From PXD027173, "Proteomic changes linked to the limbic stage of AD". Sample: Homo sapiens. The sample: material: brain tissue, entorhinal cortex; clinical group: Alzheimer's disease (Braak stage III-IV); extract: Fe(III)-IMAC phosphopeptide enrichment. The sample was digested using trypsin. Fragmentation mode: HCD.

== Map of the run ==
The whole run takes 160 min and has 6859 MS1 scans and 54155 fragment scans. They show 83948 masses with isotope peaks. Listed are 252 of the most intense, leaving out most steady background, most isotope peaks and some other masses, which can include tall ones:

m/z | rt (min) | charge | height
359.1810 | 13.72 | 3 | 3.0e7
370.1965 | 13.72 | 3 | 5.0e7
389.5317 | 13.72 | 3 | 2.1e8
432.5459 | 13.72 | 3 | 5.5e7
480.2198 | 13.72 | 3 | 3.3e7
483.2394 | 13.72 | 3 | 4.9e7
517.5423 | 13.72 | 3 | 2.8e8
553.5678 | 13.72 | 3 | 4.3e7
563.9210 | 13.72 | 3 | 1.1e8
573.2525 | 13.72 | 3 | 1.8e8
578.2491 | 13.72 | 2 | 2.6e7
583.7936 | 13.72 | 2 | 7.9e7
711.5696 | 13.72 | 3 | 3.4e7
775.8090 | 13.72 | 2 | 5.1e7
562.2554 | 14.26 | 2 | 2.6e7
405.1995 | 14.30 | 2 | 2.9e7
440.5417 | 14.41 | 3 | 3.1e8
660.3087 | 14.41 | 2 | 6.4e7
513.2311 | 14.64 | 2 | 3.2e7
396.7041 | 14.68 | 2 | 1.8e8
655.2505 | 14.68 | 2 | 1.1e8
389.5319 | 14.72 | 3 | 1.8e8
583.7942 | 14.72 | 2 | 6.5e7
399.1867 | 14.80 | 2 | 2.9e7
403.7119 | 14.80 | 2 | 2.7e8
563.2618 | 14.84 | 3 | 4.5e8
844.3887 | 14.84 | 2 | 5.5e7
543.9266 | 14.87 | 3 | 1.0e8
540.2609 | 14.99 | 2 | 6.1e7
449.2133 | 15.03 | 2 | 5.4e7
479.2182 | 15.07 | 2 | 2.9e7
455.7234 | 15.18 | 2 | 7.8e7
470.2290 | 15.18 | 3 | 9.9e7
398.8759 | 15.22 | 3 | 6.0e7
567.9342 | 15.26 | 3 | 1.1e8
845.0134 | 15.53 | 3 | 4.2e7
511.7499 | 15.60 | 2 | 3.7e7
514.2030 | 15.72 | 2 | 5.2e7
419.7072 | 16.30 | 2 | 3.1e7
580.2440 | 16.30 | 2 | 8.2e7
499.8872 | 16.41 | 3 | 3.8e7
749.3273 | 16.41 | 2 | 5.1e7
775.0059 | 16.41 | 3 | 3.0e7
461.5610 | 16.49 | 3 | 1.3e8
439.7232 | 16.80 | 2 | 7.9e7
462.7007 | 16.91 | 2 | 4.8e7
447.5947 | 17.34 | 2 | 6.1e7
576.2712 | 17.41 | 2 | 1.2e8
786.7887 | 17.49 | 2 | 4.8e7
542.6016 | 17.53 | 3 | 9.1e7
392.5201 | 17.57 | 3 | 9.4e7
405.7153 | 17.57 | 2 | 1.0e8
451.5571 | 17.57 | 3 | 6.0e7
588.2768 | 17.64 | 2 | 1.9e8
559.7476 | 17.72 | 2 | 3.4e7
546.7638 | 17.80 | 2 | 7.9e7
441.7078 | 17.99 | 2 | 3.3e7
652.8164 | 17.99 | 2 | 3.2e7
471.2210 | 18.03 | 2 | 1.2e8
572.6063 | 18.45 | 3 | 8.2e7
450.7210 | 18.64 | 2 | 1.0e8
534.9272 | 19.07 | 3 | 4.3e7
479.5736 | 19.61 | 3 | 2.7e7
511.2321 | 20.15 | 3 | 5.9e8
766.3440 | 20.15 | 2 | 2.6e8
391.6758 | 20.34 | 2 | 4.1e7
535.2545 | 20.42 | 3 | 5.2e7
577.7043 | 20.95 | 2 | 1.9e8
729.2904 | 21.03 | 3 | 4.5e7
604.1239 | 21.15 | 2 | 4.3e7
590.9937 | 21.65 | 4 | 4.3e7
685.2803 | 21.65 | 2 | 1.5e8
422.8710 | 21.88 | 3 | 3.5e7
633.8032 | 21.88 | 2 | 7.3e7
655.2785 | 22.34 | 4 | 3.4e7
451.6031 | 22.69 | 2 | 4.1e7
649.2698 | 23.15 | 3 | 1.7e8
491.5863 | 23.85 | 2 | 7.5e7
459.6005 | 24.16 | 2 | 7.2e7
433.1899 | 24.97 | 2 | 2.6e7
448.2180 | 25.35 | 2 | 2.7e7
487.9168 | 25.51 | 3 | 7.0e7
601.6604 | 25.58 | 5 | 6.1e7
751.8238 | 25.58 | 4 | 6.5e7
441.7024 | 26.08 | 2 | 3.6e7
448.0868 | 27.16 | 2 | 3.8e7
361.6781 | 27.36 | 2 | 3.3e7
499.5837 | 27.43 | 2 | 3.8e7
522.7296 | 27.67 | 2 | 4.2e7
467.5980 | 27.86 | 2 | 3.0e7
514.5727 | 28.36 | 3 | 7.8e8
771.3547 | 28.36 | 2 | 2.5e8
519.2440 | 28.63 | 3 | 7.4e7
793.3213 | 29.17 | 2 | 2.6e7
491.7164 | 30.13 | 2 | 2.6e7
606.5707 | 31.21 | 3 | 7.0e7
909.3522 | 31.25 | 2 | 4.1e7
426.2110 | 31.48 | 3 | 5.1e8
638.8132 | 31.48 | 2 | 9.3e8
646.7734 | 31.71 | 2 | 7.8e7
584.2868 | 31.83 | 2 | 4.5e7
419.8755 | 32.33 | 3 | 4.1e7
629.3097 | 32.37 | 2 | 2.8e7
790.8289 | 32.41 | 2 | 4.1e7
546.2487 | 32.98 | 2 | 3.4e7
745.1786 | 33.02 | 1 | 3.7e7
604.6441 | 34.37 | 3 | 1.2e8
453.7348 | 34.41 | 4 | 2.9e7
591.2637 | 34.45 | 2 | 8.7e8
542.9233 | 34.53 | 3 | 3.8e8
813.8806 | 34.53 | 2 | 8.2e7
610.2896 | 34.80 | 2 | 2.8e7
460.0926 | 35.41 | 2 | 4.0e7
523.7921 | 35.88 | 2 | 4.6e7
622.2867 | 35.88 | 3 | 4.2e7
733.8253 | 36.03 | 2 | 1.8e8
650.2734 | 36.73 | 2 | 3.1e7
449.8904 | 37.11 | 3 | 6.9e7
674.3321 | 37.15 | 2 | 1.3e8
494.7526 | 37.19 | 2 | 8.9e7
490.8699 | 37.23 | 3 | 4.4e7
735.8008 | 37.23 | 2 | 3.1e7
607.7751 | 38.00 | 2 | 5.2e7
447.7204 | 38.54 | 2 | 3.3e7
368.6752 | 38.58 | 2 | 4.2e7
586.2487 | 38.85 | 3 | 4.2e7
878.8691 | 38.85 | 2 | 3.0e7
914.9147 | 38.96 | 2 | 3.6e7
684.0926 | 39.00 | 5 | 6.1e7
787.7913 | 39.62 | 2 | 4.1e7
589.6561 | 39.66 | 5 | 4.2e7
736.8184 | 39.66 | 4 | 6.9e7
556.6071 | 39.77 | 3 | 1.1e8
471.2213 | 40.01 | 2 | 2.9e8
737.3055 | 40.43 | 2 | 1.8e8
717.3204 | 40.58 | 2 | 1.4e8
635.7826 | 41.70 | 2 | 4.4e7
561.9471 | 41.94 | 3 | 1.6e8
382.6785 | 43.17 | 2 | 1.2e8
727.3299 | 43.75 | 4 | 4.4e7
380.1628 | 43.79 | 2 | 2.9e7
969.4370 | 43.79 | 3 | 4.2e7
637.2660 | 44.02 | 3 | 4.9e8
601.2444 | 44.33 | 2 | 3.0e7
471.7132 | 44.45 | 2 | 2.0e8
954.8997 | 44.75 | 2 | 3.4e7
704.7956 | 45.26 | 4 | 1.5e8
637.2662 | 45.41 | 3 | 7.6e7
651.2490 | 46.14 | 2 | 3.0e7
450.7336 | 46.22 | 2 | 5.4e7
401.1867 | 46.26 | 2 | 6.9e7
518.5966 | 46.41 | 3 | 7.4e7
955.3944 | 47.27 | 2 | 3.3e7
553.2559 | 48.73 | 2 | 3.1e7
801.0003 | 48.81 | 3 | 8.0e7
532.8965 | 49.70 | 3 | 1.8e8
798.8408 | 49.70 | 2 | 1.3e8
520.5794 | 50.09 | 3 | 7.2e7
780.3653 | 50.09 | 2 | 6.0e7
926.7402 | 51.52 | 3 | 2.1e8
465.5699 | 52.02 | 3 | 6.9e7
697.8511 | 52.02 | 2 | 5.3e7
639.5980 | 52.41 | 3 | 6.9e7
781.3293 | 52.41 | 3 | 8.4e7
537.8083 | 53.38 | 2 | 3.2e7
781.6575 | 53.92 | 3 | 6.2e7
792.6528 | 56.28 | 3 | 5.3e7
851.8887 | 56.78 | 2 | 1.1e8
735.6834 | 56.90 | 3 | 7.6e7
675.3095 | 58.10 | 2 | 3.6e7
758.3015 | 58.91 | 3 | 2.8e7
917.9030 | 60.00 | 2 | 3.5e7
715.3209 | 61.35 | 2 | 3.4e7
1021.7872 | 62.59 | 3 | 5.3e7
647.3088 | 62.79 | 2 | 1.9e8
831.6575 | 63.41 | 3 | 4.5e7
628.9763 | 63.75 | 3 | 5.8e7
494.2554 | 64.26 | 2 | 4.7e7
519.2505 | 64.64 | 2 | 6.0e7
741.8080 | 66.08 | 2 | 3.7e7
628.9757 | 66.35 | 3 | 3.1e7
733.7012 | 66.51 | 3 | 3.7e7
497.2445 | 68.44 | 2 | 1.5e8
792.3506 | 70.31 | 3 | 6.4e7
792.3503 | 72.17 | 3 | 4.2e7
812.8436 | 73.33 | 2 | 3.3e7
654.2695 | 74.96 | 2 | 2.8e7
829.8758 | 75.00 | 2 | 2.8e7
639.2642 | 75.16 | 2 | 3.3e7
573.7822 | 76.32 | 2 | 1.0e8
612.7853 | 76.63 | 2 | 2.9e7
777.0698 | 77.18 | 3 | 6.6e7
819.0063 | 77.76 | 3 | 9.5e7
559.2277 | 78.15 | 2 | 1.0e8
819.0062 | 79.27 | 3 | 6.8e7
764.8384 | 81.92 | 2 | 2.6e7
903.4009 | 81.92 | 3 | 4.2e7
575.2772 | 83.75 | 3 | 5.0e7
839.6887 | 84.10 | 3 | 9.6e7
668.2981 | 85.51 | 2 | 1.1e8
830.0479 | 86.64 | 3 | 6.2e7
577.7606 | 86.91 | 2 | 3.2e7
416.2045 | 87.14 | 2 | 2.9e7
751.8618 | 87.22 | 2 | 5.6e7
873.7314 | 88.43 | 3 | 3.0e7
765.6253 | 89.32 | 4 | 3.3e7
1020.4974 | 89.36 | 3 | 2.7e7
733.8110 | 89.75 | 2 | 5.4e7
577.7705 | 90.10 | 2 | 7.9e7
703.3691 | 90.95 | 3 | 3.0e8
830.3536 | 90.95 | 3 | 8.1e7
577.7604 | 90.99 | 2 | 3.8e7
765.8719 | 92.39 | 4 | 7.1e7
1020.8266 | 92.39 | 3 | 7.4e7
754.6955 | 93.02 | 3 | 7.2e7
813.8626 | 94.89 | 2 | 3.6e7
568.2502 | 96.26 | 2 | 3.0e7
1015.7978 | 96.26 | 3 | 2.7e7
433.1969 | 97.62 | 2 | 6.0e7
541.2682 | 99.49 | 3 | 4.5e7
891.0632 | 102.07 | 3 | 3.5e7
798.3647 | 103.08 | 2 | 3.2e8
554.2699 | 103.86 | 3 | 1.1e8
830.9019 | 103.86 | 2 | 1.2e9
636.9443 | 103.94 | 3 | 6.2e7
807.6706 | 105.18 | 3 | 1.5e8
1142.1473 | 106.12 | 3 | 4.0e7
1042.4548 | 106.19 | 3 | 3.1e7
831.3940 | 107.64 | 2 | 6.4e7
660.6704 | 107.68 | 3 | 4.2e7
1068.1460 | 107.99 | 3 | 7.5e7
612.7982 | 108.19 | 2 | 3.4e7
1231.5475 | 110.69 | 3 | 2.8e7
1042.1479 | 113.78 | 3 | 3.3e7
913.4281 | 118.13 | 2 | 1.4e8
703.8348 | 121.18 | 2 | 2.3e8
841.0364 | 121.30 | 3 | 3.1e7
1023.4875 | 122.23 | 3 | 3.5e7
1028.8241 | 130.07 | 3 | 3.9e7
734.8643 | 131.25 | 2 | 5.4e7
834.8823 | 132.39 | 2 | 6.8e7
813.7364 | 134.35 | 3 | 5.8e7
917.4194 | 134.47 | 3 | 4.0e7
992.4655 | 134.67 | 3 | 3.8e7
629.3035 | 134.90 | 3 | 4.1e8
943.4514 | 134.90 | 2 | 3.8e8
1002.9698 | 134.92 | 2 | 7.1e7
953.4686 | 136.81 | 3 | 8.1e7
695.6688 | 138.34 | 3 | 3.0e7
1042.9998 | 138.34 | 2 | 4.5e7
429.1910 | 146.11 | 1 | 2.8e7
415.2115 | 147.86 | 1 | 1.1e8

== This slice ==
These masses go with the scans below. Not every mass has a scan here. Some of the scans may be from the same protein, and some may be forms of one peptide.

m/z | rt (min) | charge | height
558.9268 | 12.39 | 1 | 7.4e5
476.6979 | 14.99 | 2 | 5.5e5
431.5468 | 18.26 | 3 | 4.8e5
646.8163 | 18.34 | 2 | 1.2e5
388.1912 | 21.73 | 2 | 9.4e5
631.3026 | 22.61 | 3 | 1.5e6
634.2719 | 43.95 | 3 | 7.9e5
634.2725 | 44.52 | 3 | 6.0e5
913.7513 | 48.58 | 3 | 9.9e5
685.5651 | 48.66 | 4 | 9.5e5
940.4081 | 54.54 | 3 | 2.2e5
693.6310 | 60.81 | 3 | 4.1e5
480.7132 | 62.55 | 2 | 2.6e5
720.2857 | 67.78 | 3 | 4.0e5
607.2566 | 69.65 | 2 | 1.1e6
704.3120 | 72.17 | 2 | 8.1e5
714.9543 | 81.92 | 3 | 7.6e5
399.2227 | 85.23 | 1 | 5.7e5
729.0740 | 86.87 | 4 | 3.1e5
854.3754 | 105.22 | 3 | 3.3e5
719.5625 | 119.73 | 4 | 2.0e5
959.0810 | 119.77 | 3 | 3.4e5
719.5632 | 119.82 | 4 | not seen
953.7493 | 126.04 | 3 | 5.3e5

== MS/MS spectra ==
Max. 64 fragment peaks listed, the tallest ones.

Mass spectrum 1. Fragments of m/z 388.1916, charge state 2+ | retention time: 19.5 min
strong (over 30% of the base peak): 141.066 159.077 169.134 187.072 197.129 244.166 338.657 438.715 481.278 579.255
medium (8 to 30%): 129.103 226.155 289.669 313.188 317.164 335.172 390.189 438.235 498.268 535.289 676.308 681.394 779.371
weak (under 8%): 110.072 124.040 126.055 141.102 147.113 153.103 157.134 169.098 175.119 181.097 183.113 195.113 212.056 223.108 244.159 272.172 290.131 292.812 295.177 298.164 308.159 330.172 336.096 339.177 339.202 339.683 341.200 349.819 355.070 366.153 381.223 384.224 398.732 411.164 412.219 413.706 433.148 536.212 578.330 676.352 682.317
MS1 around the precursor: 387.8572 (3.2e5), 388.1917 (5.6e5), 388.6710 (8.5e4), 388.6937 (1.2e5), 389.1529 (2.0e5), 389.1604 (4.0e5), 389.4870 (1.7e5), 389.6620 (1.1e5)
Likeliest peptide: VPPAS(ph)PK
Assignment confidence: 0.99
Peak identities:
mz,ion
129.10,y1-H2O
141.10,int(PA-CO)
147.11,y1
169.10,int(PA)
169.13,a2
195.11,int(PP)
197.13,b2
226.16,y2-H2O
244.17,y2
289.67,y6-H3PO4^2+
290.13,y5^2+
313.19,y3-H3PO4
336.10,int(PAS(ph))
338.66,y6^2+
339.20,precursor-H3PO4^2+
384.22,y4-H3PO4
411.16,y3
433.15,int(PPAS(ph))
481.28,y5-H3PO4
578.33,y6-H3PO4
579.26,y5
676.31,y6

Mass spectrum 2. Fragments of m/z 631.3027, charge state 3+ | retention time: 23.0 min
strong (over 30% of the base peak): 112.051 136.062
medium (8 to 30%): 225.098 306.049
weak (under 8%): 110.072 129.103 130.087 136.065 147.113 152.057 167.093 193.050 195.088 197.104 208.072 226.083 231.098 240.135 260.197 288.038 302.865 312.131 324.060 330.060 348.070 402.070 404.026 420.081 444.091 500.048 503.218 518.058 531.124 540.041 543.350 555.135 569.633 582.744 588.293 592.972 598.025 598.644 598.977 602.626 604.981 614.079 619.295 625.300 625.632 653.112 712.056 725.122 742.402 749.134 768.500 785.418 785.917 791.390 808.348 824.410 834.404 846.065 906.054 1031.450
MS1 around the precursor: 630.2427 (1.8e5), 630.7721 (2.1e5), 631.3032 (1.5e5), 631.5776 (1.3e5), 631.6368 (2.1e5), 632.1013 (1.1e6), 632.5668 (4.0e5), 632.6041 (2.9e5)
Likeliest peptide: SHSSQSSQQS(ph)PKPSVIK
Assignment confidence: 0.75
Not ruled out: SHSS(ph)QSSQQSPKPSVIK (confidence 0.05)
These differ only in where the modification sits.
Peak identities under the best match:
mz,ion
110.07,immonium H
129.10,y1-H2O
130.09,y1-NH3
147.11,y1
197.10,a2
225.10,b2
260.20,y2
312.13,b3
543.35,y5
598.64,precursor-H3PO4^3+
598.98,precursor-H3PO4^3+ 13C
625.30,precursor-H2O^3+
625.63,precursor-NH3^3+
768.50,y7
785.42,y15-H3PO4^2+
785.92,y15-H3PO4^2+ 13C
808.35,b15-NH3^2+
824.41,b16-H3PO4^2+
834.40,y15^2+

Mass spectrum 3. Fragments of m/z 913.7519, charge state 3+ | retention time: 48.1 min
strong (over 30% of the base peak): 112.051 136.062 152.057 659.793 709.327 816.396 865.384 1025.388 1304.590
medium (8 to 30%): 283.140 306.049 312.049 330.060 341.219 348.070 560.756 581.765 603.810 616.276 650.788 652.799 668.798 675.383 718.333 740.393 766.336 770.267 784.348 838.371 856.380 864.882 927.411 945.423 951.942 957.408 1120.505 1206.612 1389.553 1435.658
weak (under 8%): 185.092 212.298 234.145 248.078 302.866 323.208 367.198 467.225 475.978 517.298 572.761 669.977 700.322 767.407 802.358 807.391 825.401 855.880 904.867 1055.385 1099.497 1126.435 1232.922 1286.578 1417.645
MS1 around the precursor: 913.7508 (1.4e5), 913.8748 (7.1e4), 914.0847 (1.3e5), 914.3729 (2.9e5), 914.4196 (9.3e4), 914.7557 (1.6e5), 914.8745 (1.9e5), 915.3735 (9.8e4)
Likeliest peptide: GSHVHSGPTSAGSSSVPSPGQPGS(ph)PSVSK
Assignment confidence: 0.85
Peak identities:
mz,ion
234.15,y2
283.14,int(PGQ)
467.23,int(PSPGQ)
517.30,y5
560.76,y11^2+
572.76,b13-H2O^2+
581.77,b13^2+
603.81,y13-H3PO4^2+
616.28,b14-H2O^2+
652.80,y13^2+
659.79,b15-H2O^2+
668.80,b15^2+
709.33,b16-H2O^2+
718.33,b16^2+
740.39,y8-H3PO4
838.37,y8
1120.51,y11
1206.61,y13-H3PO4
1286.58,y13-H2O
1304.59,y13
1417.65,b16-H2O
1435.66,b16

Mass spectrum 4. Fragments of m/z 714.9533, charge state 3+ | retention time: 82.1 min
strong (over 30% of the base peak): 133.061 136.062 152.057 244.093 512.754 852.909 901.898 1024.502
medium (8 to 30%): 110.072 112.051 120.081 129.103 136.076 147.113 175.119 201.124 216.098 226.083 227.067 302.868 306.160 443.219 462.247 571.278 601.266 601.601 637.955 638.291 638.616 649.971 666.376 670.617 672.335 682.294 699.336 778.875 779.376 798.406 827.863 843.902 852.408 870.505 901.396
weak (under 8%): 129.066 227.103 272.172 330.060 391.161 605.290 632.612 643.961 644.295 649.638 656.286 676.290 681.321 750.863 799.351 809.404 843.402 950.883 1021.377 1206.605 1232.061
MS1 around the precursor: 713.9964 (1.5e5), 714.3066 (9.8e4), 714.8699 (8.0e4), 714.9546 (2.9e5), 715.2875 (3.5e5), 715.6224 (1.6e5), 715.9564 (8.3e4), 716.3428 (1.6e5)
Likeliest peptide: DQFGSS(ph)HS(ph)LPEVQQHMR
Assignment confidence: 0.55
Not ruled out: DQFGS(ph)SHS(ph)LPEVQQHMR (confidence 0.45)
These differ only in where the modification sits.
Peak identities under the best match:
mz,ion
110.07,immonium H
120.08,immonium F
175.12,y1
216.10,a2
226.08,b2-H2O
227.07,b2-NH3
227.10,int(PE)
244.09,b2
306.16,y2
391.16,b3
443.22,y3
512.75,y8^2+
571.28,y4
672.34,y11-H3PO4^2+
682.29,precursor-H3PO4^3+
699.34,y5
798.41,y6
799.35,y13-H3PO4^2+
827.86,y14-H3PO4^2+
901.40,y15-H3PO4^2+
901.90,y15-H3PO4^2+ 13C
1021.38,b9-H3PO4
1024.50,y8
1206.61,y10-H3PO4

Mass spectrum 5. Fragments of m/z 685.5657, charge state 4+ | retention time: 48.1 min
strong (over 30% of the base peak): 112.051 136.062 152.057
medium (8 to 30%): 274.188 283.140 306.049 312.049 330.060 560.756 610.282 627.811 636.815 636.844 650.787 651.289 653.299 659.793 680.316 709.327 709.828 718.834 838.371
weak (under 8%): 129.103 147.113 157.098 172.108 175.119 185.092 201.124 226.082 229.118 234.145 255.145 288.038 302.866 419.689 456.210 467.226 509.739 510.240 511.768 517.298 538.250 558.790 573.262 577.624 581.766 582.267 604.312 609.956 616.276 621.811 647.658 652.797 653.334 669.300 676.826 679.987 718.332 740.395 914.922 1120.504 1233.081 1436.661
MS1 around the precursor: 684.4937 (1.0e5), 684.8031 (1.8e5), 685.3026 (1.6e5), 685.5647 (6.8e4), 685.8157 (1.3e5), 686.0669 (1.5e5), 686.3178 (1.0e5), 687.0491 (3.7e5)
Same neutral mass as scan 3, at another charge and at about the same time. The peaks in common include scan 3's b13^2+, b16^2+, y2, y5, y8, y11, y11^2+ and y13^2+.
Likeliest peptide: GSHVHSGPTSAGSSSVPSPGQPGS(ph)PSVSK
Assignment confidence: 0.90
Peak identities:
mz,ion
129.10,y1-H2O
147.11,y1
234.15,y2
419.69,y8^2+
509.74,b11^2+
510.24,b11^2+ 13C
511.77,y11-H3PO4^2+
517.30,y5
538.25,b12^2+
560.76,y11^2+
581.77,b13^2+
616.28,b14-H2O^2+
652.80,y13^2+
659.79,b15-H2O^2+
709.33,b16-H2O^2+
709.83,b16-H2O^2+ 13C
718.33,b16^2+
740.40,y8-H3PO4
838.37,y8
1120.50,y11

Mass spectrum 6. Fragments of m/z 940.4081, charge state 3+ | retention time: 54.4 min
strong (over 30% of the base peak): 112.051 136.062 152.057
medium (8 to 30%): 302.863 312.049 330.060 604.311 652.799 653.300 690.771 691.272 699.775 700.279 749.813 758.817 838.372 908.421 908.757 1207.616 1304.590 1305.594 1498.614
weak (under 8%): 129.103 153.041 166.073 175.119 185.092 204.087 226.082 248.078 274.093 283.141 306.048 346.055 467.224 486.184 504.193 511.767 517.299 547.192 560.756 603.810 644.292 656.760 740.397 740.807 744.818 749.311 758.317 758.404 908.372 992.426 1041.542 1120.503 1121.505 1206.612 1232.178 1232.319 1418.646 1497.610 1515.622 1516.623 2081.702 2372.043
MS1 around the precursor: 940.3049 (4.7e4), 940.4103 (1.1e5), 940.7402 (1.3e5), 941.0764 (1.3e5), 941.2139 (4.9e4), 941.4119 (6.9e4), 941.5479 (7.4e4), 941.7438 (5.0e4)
Likeliest peptide: GSHVHS(ph)GPTSAGSSSVPSPGQPGS(ph)PSVSK
Assignment confidence: 0.15
Not ruled out: GS(ph)HVHSGPTSAGSSSVPSPGQPGS(ph)PSVSK (confidence 0.10); GSHVHSGPTSAGSS(ph)SVPSPGQPGS(ph)PSVSK (confidence 0.10); GSHVHSGPTS(ph)AGSSSVPSPGQPGS(ph)PSVSK (confidence 0.10)
These differ only in where the modification sits.
Peak identities under the best match:
mz,ion
129.10,y1-H2O
511.77,y11-H3PO4^2+
517.30,y5
560.76,y11^2+
603.81,y13-H3PO4^2+
644.29,b7-H3PO4
652.80,y13^2+
653.30,y13^2+ 13C
699.78,b15-H2O^2+
700.28,b15-H2O^2+ 13C
740.40,y8-H3PO4
749.31,b16-H2O^2+
758.32,b16^2+
838.37,y8
1120.50,y11
1121.51,y11 13C
1206.61,y13-H3PO4
1207.62,y13-H3PO4 13C
1304.59,y13
1305.59,y13 13C
1497.61,b16-H2O
1515.62,b16
1516.62,b16 13C

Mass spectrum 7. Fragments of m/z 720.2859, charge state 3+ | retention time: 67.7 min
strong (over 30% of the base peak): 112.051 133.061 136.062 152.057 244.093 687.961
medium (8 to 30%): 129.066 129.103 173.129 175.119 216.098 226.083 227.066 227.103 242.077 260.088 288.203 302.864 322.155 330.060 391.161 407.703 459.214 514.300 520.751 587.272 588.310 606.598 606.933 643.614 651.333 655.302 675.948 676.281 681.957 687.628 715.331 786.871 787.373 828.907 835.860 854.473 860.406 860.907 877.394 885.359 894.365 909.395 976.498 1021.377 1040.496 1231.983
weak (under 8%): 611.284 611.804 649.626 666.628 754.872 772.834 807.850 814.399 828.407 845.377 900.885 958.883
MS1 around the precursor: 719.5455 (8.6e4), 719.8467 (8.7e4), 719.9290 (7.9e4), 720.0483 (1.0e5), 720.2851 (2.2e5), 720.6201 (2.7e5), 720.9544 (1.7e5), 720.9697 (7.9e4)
Likeliest peptide: DQFGS(ph)SHS(ph)LPEVQQHM(ox)R
Assignment confidence: 0.75
Not ruled out: DQFGSS(ph)HS(ph)LPEVQQHM(ox)R (confidence 0.15); DQFGS(ph)S(ph)HSLPEVQQHM(ox)R (confidence 0.05)
These differ only in where the modification sits.
Peak identities under the best match:
mz,ion
175.12,y1
216.10,a2
226.08,b2-H2O
227.07,b2-NH3
244.09,b2
322.16,y2
391.16,b3
407.70,y6^2+
459.21,y3
520.75,y8^2+
587.27,y4
611.80,y10-H3PO4^2+
651.33,y5-CH4SO
687.63,precursor-H3PO4^3+
687.96,precursor-H3PO4^3+ 13C
715.33,y5
772.83,y12^2+
814.40,y6
835.86,y14-H3PO4^2+
909.40,y15-H3PO4^2+
976.50,y8-CH4SO
1021.38,b9-H3PO4
1040.50,y8

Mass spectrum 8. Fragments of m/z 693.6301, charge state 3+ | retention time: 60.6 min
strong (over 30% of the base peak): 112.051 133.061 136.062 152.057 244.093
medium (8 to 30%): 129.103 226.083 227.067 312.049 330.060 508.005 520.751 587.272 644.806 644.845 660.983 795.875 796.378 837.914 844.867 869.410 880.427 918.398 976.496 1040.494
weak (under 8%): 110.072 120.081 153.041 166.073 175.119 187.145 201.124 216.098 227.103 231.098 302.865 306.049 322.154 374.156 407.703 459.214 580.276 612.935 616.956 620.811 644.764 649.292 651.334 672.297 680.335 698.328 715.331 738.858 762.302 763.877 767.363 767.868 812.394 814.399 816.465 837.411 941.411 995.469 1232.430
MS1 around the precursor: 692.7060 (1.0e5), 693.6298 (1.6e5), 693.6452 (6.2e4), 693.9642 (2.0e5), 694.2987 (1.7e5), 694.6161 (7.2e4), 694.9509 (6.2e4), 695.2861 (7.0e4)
Likeliest peptide: DQFGSSHS(ph)LPEVQQHM(ox)R
Assignment confidence: 0.40
Not ruled out: DQFGSS(ph)HSLPEVQQHM(ox)R (confidence 0.30); DQFGS(ph)SHSLPEVQQHM(ox)R (confidence 0.30)
These differ only in where the modification sits.
Peak identities under the best match:
mz,ion
110.07,immonium H
120.08,immonium F
175.12,y1
216.10,a2
226.08,b2-H2O
227.07,b2-NH3
244.09,b2
322.15,y2
407.70,y6^2+
459.21,y3
520.75,y8^2+
587.27,y4
651.33,y5-CH4SO
672.30,precursor-CH4SO^3+
680.34,y11-H3PO4^2+
715.33,y5
767.36,y13-H3PO4^2+
767.87,y13-H3PO4^2+ 13C
795.88,y14-H3PO4^2+
796.38,y14-H3PO4^2+ 13C
814.40,y6
844.87,y14^2+
869.41,y15-H3PO4^2+
918.40,y15^2+
941.41,b9-H3PO4
976.50,y8-CH4SO
1040.49,y8

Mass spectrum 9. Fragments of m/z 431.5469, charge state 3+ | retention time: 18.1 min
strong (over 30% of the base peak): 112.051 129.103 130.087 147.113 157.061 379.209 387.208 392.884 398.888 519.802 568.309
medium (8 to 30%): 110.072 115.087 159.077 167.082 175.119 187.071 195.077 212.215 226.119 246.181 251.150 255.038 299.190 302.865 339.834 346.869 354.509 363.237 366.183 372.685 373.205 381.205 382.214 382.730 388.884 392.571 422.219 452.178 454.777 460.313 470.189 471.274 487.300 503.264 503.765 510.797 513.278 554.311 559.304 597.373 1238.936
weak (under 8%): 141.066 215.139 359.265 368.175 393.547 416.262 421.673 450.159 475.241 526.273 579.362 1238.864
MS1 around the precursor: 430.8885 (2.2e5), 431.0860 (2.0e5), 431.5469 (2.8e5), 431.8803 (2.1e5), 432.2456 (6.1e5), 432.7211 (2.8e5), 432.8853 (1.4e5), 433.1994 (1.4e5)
Likeliest peptide: SS(ph)PTDKHTLVK
Assignment confidence: 0.95
Not ruled out: S(ph)SPTDKHTLVK (confidence 0.05)
These differ only in where the modification sits.
Peak identities under the best match:
mz,ion
110.07,immonium H
129.10,y1-H2O
130.09,y1-NH3
147.11,y1
157.06,b2-H3PO4
246.18,y2
255.04,b2
299.19,y5^2+
346.87,y9^3+
359.27,y3
363.24,y6^2+
368.18,b7-H3PO4^2+
398.89,precursor-H3PO4^3+
460.31,y4
470.19,b5-H3PO4
471.27,y8^2+
475.24,b9-H3PO4^2+
510.80,y9-H2O^2+
519.80,y9^2+
554.31,y10-H3PO4^2+
579.36,y5-H2O
597.37,y5

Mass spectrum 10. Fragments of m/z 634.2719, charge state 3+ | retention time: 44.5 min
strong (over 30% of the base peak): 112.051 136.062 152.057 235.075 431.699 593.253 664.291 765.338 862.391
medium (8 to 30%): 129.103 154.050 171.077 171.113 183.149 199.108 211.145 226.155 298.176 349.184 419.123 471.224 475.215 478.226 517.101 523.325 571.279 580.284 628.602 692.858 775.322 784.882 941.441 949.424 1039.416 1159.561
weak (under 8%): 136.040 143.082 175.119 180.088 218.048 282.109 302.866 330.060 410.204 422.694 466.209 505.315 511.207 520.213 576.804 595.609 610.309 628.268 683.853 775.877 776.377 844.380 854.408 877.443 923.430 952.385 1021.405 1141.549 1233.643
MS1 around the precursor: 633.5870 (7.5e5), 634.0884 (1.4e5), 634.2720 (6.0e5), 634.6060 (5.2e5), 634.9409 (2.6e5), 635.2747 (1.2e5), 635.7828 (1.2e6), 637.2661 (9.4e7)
Likeliest peptide: SM(ox)S(ph)DPKPLSPTADESSR
Assignment confidence: 0.99
Peak identities:
mz,ion
171.08,b2-CH4SO
171.11,int(PT-CO)
175.12,y1
183.15,int(PL-CO)
199.11,int(PT)
211.15,int(PL)
226.16,int(PK)
235.08,b2
298.18,int(PLS)
349.18,y3
419.12,b4-H3PO4
422.69,y8-H2O^2+
431.70,y8^2+
466.21,y9-H2O^2+
471.22,b9-H3PO4^2+
475.22,y9^2+
478.23,y4
511.21,b9-H2O^2+
517.10,b4
520.21,b9^2+
523.33,int(PKPLS)
571.28,y11-H2O^2+
580.28,y11^2+
593.25,y5
628.27,precursor-H2O^3+
628.60,precursor-NH3^3+
664.29,y6
683.85,y13-H2O^2+
692.86,y13^2+
765.34,y7
784.88,y15-H3PO4^2+
844.38,y8-H2O
854.41,b8-H3PO4
862.39,y8
941.44,b9-H3PO4
949.42,y9
952.39,b8
1021.41,b9-H2O
1039.42,b9
1141.55,y11-H2O
1159.56,y11

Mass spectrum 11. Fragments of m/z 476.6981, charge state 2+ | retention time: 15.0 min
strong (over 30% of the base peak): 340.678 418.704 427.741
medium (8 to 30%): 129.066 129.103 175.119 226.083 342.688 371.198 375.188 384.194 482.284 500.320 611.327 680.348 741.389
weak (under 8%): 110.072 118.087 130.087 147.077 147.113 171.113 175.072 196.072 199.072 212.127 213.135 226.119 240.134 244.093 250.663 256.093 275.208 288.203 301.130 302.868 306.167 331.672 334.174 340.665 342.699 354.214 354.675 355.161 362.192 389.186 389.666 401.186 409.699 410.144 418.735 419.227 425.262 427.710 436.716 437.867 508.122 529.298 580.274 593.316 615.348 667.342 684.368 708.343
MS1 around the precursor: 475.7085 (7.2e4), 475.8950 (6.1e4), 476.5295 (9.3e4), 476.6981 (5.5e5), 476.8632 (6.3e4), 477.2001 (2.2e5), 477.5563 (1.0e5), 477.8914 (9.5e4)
Likeliest peptide: SSS(ph)EGHLR
Assignment confidence: 0.99
Peak identities:
mz,ion
110.07,immonium H
147.08,a2
175.07,b2
175.12,y1
244.09,b3-H3PO4
288.20,y2
306.17,y5^2+
340.68,y6-H3PO4^2+
384.19,y7-H3PO4^2+
389.67,y6^2+
425.26,y3
427.71,precursor-H3PO4^2+
482.28,y4
593.32,y5-H2O
611.33,y5
680.35,y6-H3PO4

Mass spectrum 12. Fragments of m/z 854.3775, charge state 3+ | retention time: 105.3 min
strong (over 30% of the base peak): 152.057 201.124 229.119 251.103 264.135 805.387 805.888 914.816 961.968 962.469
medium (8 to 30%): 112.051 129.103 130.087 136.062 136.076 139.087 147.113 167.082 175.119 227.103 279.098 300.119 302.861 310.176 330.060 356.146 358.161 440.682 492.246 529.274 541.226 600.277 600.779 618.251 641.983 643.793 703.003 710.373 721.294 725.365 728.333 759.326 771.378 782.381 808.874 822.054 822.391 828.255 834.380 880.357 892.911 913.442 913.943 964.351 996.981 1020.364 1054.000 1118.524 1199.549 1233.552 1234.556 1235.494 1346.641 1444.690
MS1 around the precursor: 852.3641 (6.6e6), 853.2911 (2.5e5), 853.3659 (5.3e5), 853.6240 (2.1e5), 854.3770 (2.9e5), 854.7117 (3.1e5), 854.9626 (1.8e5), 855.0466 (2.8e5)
Likeliest peptide: DLENS(ph)PPLIESSPTLC(cam)SEEHAR
Assignment confidence: 0.90
Peak identities:
mz,ion
175.12,y1
201.12,a2
229.12,b2
358.16,b3
541.23,b5-H3PO4
600.28,y10^2+
600.78,y10^2+ 13C
643.79,y11^2+
728.33,y6
913.44,y16^2+
913.94,y16^2+ 13C
961.97,y17^2+
962.47,y17^2+ 13C
1199.55,y10

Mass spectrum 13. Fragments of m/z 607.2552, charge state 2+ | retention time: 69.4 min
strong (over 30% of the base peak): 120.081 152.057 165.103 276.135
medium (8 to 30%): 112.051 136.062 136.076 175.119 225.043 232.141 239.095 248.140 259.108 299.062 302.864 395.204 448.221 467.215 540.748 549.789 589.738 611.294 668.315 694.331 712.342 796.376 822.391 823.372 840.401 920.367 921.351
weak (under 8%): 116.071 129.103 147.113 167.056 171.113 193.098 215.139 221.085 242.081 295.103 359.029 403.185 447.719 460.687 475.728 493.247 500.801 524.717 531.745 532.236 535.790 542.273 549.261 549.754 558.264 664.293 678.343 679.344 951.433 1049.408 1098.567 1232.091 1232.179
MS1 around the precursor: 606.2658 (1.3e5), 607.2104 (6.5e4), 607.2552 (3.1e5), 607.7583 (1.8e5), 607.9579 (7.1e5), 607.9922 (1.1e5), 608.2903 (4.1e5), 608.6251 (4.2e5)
Likeliest peptide: FQQTS(ph)FYGR
Assignment confidence: 0.95
Peak identities:
mz,ion
120.08,immonium F
136.08,immonium Y
175.12,y1
232.14,y2
248.14,a2
259.11,b2-NH3
276.14,b2
395.20,y3
460.69,y7-H2O^2+
524.72,y8-H2O^2+
542.27,y4
558.26,precursor-H3PO4^2+
611.29,y5-H3PO4
712.34,y6-H3PO4
840.40,y7-H3PO4
920.37,y7-H2O
921.35,y7-NH3
1049.41,y8-NH3

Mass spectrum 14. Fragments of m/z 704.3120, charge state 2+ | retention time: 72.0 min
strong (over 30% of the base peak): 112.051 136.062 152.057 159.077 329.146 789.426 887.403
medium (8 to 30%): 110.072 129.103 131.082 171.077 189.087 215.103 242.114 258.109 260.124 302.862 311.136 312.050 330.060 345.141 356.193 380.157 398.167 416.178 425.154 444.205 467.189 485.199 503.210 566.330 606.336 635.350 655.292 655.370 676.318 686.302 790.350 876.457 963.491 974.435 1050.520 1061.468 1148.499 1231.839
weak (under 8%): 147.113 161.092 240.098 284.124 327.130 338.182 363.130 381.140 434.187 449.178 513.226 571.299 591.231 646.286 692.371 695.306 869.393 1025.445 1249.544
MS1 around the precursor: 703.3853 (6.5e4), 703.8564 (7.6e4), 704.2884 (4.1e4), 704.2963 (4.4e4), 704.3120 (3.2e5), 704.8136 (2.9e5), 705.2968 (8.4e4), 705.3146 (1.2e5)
Likeliest peptide: SATSSSPGS(ph)PLHSL
Assignment confidence: 0.50
Not ruled out: SATSSSPGS(ph)PIHSL (confidence 0.50)
The I/L forms fit the peaks equally well.
Peak identities under the best match:
mz,ion
110.07,immonium H
131.08,a2
159.08,b2
161.09,int(TS-CO)
171.08,int(TS-H2O)
189.09,int(TS)
242.11,b3-H2O
260.12,b3
329.15,b4-H2O
338.18,y3-H2O
356.19,y3
416.18,b5-H2O
434.19,b5
444.21,y8^2+
503.21,b6-H2O
566.33,y5
635.35,y6-H3PO4
692.37,y7-H3PO4
695.31,precursor-H2O^2+
789.43,y8-H3PO4
790.35,y7
869.39,y8-H2O
876.46,y9-H3PO4
887.40,y8
963.49,y10-H3PO4
974.44,y9
1050.52,y11-H3PO4
1061.47,y10
1148.50,y11
1249.54,y12

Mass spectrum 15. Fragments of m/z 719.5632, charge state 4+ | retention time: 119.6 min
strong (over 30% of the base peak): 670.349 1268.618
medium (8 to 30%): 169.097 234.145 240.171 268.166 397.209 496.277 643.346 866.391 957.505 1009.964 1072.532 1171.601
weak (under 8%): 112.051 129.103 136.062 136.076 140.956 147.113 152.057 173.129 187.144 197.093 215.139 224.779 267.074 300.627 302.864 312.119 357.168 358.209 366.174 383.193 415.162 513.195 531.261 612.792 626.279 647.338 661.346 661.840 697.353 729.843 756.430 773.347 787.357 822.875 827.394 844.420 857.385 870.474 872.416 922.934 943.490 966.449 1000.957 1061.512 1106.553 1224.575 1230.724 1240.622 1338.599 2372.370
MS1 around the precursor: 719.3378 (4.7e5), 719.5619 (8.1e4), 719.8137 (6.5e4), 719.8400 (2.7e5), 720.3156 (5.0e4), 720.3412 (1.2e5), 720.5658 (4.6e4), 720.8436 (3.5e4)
Likeliest peptide: SSM(ox)ASS(ph)PISSISADSFYADIDHHTPR
Assignment confidence: 0.40
Not ruled out: S(ph)SM(ox)ASSPISSISADSFYADIDHHTPR (confidence 0.20); SSM(ox)AS(ph)SPISSISADSFYADIDHHTPR (confidence 0.15); SS(ph)M(ox)ASSPISSISADSFYADIDHHTPR (confidence 0.10)
These differ only in where the modification sits.
Peak identities under the best match:
mz,ion
136.08,immonium Y
531.26,y9^2+
612.79,y10^2+
647.34,y5
729.84,y12^2+
787.36,y13^2+
822.88,y14^2+
857.39,y15-H2O^2+
866.39,y15^2+
922.93,y16^2+
966.45,y17^2+
1000.96,y18-H2O^2+
1009.96,y18^2+
1061.51,y9
1224.58,y10

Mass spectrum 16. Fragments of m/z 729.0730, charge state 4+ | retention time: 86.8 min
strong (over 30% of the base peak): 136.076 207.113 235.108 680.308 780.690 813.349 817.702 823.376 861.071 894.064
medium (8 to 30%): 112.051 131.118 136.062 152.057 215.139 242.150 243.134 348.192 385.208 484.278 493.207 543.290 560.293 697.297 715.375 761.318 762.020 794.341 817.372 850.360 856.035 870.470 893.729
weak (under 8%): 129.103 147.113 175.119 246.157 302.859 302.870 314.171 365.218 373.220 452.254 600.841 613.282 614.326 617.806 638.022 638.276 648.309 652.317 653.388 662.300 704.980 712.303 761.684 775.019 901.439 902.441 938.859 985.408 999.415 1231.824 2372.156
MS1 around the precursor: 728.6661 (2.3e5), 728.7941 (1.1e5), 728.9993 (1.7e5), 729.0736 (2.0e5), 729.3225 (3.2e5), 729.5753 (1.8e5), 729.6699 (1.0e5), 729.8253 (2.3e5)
Likeliest peptide: AYLQGVAEDRDYMS(ph)DSEVSSTRPTR
Assignment confidence: 0.80
Not ruled out: AYLQGVAEDRDY(ph)MSDSEVSSTRPTR (confidence 0.05)
These differ only in where the modification sits.
Peak identities under the best match:
mz,ion
136.08,immonium Y
175.12,y1
207.11,a2
235.11,b2
348.19,b3
373.22,y3
452.25,y8^2+
560.29,y10^2+
614.33,b6-H2O
617.81,y11^2+
652.32,y12-H3PO4^2+
761.32,y19^3+
794.34,y20^3+
813.35,y21^3+
856.04,y22^3+
893.73,y23^3+
894.06,y23^3+ 13C

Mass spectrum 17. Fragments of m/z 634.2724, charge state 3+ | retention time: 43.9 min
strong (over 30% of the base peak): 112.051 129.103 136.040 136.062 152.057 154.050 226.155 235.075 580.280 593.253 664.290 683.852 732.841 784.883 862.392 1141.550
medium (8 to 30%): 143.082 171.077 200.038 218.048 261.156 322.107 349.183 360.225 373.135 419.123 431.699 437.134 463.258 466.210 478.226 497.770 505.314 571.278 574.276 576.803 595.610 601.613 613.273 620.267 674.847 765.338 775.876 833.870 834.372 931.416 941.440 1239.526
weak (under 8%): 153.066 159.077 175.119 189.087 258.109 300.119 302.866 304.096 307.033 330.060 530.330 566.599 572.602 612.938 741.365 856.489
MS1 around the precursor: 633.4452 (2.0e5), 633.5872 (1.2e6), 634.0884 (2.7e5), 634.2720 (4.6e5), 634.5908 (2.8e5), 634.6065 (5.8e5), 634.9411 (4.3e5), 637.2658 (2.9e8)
The same precursor as scan 10. A modification may sit on another residue here, which would move the fragments between the two sites. Shared peaks include that scan's y1, y3, y4, y5, y6, y7, y8 and y8^2+.
Likeliest peptide: SM(ox)SDPKPLS(ph)PTADESSR
Assignment confidence: 0.99
Peak identities:
mz,ion
171.08,b2-CH4SO
175.12,y1
226.16,int(PK)
235.08,b2
258.11,b3-CH4SO
300.12,int(SDP)
304.10,b3-H2O
322.11,b3
349.18,y3
373.14,b4-CH4SO
419.12,b4-H2O
431.70,y8^2+
437.13,b4
466.21,y9-H3PO4^2+
478.23,y4
571.28,y11-H3PO4^2+
593.25,y5
601.61,precursor-H3PO4^3+
612.94,precursor-CH4SO^3+
613.27,precursor-CH4SO^3+ 13C
620.27,y11^2+
664.29,y6
683.85,y13-H3PO4^2+
732.84,y13^2+
741.37,y14-H3PO4^2+
765.34,y7
784.88,y15-H3PO4^2+
833.87,y15^2+
834.37,y15^2+ 13C
862.39,y8
931.42,y9-H3PO4
941.44,b9-H3PO4
1141.55,y11-H3PO4
1239.53,y11

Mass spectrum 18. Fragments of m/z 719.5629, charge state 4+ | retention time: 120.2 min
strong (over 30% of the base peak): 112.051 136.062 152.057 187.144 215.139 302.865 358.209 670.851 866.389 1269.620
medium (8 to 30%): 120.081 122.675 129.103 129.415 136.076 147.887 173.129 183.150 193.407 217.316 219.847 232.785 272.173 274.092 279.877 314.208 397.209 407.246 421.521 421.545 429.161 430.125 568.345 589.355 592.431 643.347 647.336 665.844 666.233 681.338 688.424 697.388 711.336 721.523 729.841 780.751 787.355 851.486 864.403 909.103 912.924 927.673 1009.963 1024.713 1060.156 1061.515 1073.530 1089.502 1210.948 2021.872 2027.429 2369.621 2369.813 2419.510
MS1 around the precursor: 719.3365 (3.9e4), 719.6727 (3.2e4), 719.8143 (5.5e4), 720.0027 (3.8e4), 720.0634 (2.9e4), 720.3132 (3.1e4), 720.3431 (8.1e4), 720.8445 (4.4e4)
Likeliest peptide: S(ph)SM(ox)ASSPISSISADSFYADIDHHTPR
Assignment confidence: 0.35
Not ruled out: SSM(ox)ASS(ph)PISSISADSFYADIDHHTPR (confidence 0.25); SS(ph)M(ox)ASSPISSISADSFYADIDHHTPR (confidence 0.15); SSM(ox)AS(ph)SPISSISADSFYADIDHHTPR (confidence 0.10)
These differ only in where the modification sits.
Peak identities under the best match:
mz,ion
120.08,immonium F
136.08,immonium Y
272.17,y2
647.34,y5
711.34,y19^3+
729.84,y12^2+
787.36,y13^2+
866.39,y15^2+
1009.96,y18^2+
1061.52,y9

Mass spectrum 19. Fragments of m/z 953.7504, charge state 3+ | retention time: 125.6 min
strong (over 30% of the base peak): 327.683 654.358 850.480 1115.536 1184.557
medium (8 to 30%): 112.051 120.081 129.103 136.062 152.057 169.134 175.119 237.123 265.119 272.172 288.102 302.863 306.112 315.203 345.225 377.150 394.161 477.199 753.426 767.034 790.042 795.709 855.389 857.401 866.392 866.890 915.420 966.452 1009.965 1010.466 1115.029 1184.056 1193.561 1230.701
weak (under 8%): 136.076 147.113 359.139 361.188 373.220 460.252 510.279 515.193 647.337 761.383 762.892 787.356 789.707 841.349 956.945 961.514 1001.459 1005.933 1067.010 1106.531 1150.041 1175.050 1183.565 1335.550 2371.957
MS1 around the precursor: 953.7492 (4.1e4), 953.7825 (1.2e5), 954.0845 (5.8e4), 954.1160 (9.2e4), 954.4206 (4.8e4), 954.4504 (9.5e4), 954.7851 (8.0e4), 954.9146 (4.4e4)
Likeliest peptide: SSMASS(ph)PISSISADSFYADIDHHTPR
Assignment confidence: 0.80
Not ruled out: SSMAS(ph)SPISSISADSFYADIDHHTPR (confidence 0.10)
These differ only in where the modification sits.
Peak identities under the best match:
mz,ion
120.08,immonium F
136.08,immonium Y
175.12,y1
272.17,y2
288.10,b3-H2O
306.11,b3
359.14,b4-H2O
373.22,y3
377.15,b4
510.28,y4
647.34,y5
787.36,y13^2+
866.39,y15^2+
866.89,y15^2+ 13C
966.45,y17^2+
1001.46,y18-NH3^2+
1009.97,y18^2+
1010.47,y18^2+ 13C
1115.03,y20^2+
1115.54,y20^2+ 13C

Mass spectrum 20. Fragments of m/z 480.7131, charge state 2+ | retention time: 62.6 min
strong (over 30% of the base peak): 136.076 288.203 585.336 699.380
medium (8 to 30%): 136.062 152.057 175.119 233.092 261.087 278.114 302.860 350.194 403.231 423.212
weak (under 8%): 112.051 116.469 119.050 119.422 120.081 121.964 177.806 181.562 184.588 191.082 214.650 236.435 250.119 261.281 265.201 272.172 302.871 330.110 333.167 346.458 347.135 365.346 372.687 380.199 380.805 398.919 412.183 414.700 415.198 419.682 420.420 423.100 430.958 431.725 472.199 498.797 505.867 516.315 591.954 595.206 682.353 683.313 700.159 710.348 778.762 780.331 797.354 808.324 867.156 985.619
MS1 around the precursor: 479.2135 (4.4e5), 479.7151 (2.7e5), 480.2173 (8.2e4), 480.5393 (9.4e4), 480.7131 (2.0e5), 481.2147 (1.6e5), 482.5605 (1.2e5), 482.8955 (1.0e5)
Likeliest peptide: YNS(ph)LDLR
Assignment confidence: 0.99
Peak identities:
mz,ion
136.08,immonium Y
175.12,y1
250.12,a2
261.09,b2-NH3
278.11,b2
288.20,y2
347.14,b3-H3PO4
350.19,y6-H3PO4^2+
403.23,y3
431.73,precursor-H3PO4^2+
472.20,precursor-NH3^2+
516.32,y4
585.34,y5-H3PO4
683.31,y5
699.38,y6-H3PO4
780.33,y6-NH3
797.35,y6

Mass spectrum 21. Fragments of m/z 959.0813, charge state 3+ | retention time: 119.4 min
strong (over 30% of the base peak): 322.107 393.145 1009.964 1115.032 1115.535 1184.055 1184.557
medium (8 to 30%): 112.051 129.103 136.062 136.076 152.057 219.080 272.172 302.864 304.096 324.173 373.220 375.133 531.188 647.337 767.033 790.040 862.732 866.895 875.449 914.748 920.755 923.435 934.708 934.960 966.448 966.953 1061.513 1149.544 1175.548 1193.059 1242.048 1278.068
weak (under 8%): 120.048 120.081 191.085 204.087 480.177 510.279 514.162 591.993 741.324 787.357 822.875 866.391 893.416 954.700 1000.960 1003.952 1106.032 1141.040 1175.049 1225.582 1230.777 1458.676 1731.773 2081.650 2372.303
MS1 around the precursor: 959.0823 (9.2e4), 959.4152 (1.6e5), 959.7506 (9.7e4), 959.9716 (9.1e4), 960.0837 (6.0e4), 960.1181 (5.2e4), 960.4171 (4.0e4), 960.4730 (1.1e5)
Likeliest peptide: SSM(ox)ASS(ph)PISSISADSFYADIDHHTPR
Assignment confidence: 0.95
Peak identities:
mz,ion
120.08,immonium F
136.08,immonium Y
191.09,int(M(ox)A-CO)
219.08,int(M(ox)A)
272.17,y2
304.10,b3-H2O
322.11,b3
324.17,y5^2+
373.22,y3
375.13,b4-H2O
393.15,b4
480.18,b5
510.28,y4
647.34,y5
787.36,y13^2+
822.88,y14^2+
866.39,y15^2+
866.90,y15^2+ 13C
875.45,y7
966.45,y17^2+
966.95,y17^2+ 13C
1000.96,y18-H2O^2+
1009.96,y18^2+
1061.51,y9
1106.03,y20-H2O^2+
1115.03,y20^2+
1115.54,y20^2+ 13C
1149.54,y21-H3PO4^2+
1193.06,y22-H3PO4^2+
1242.05,y22^2+
1458.68,y12
1731.77,y15

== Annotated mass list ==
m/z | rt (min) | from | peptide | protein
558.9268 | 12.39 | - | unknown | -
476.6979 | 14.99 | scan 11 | SSS(ph)EGHLR | PCLO
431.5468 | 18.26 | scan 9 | SS(ph)PTDKHTLVK (site uncertain) | ATP2B1 (or a close relative)
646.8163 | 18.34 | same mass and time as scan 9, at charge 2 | SS(ph)PTDKHTLVK (site uncertain) | ATP2B1 (or a close relative)
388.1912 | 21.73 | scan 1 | VPPAS(ph)PK | PCLO
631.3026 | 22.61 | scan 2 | SHSSQSSQQS(ph)PKPSVIK (uncertain) | PCLO, if the peptide is right
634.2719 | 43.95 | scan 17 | SM(ox)SDPKPLS(ph)PTADESSR | PCLO
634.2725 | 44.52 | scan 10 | SM(ox)S(ph)DPKPLSPTADESSR | PCLO
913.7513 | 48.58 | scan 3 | GSHVHSGPTSAGSSSVPSPGQPGS(ph)PSVSK | PCLO
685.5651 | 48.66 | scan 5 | GSHVHSGPTSAGSSSVPSPGQPGS(ph)PSVSK | PCLO
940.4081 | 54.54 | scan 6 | GSHVHS(ph)GPTSAGSSSVPSPGQPGS(ph)PSVSK (only a guess) | PCLO, if the peptide is right
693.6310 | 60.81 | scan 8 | DQFGSSHS(ph)LPEVQQHM(ox)R (site uncertain) | PCLO
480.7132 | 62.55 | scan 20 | YNS(ph)LDLR | PCLO
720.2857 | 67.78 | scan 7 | DQFGS(ph)SHS(ph)LPEVQQHM(ox)R (site uncertain) | PCLO
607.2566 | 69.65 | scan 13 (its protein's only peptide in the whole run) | FQQTS(ph)FYGR | SFXN5 (rests on one peptide)
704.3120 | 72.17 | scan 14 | SATSSSPGS(ph)PLHSL (I or L uncertain) | ATP2B1 (or a close relative)
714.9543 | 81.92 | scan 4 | DQFGSS(ph)HS(ph)LPEVQQHMR (site uncertain) | PCLO
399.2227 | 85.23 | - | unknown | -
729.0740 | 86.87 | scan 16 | AYLQGVAEDRDYMS(ph)DSEVSSTRPTR (site uncertain) | PCLO
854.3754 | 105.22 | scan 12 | DLENS(ph)PPLIESSPTLC(cam)SEEHAR | PHLPP2
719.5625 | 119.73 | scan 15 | SSM(ox)ASS(ph)PISSISADSFYADIDHHTPR (site uncertain) | PCLO
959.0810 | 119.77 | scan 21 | SSM(ox)ASS(ph)PISSISADSFYADIDHHTPR | PCLO
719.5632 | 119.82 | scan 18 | S(ph)SM(ox)ASSPISSISADSFYADIDHHTPR (site uncertain) | PCLO
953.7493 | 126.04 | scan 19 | SSMASS(ph)PISSISADSFYADIDHHTPR (site uncertain) | PCLO

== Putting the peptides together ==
- Scans 1, 3, 4, 5, 7, 8, 10, 11, 15, 16, 17, 18, 19, 20 and 21: 8 peptides of Protein piccolo (PCLO, Q9Y6V0). These scans cover residues 3664-3670, 3678-3694, 3822-3846, 4006-4012, 4019-4044, 4390-4406, 4647-4675 and 4884-4891 of its 5142 residues. Scans 2 and 6 may belong here too.
- Scans 9 and 14: 2 peptides of Plasma membrane calcium-transporting ATPase 1 (ATP2B1, P20020). These scans cover residues 768-778 and 1203-1216 of its 1220 residues. Each could also come from a close relative.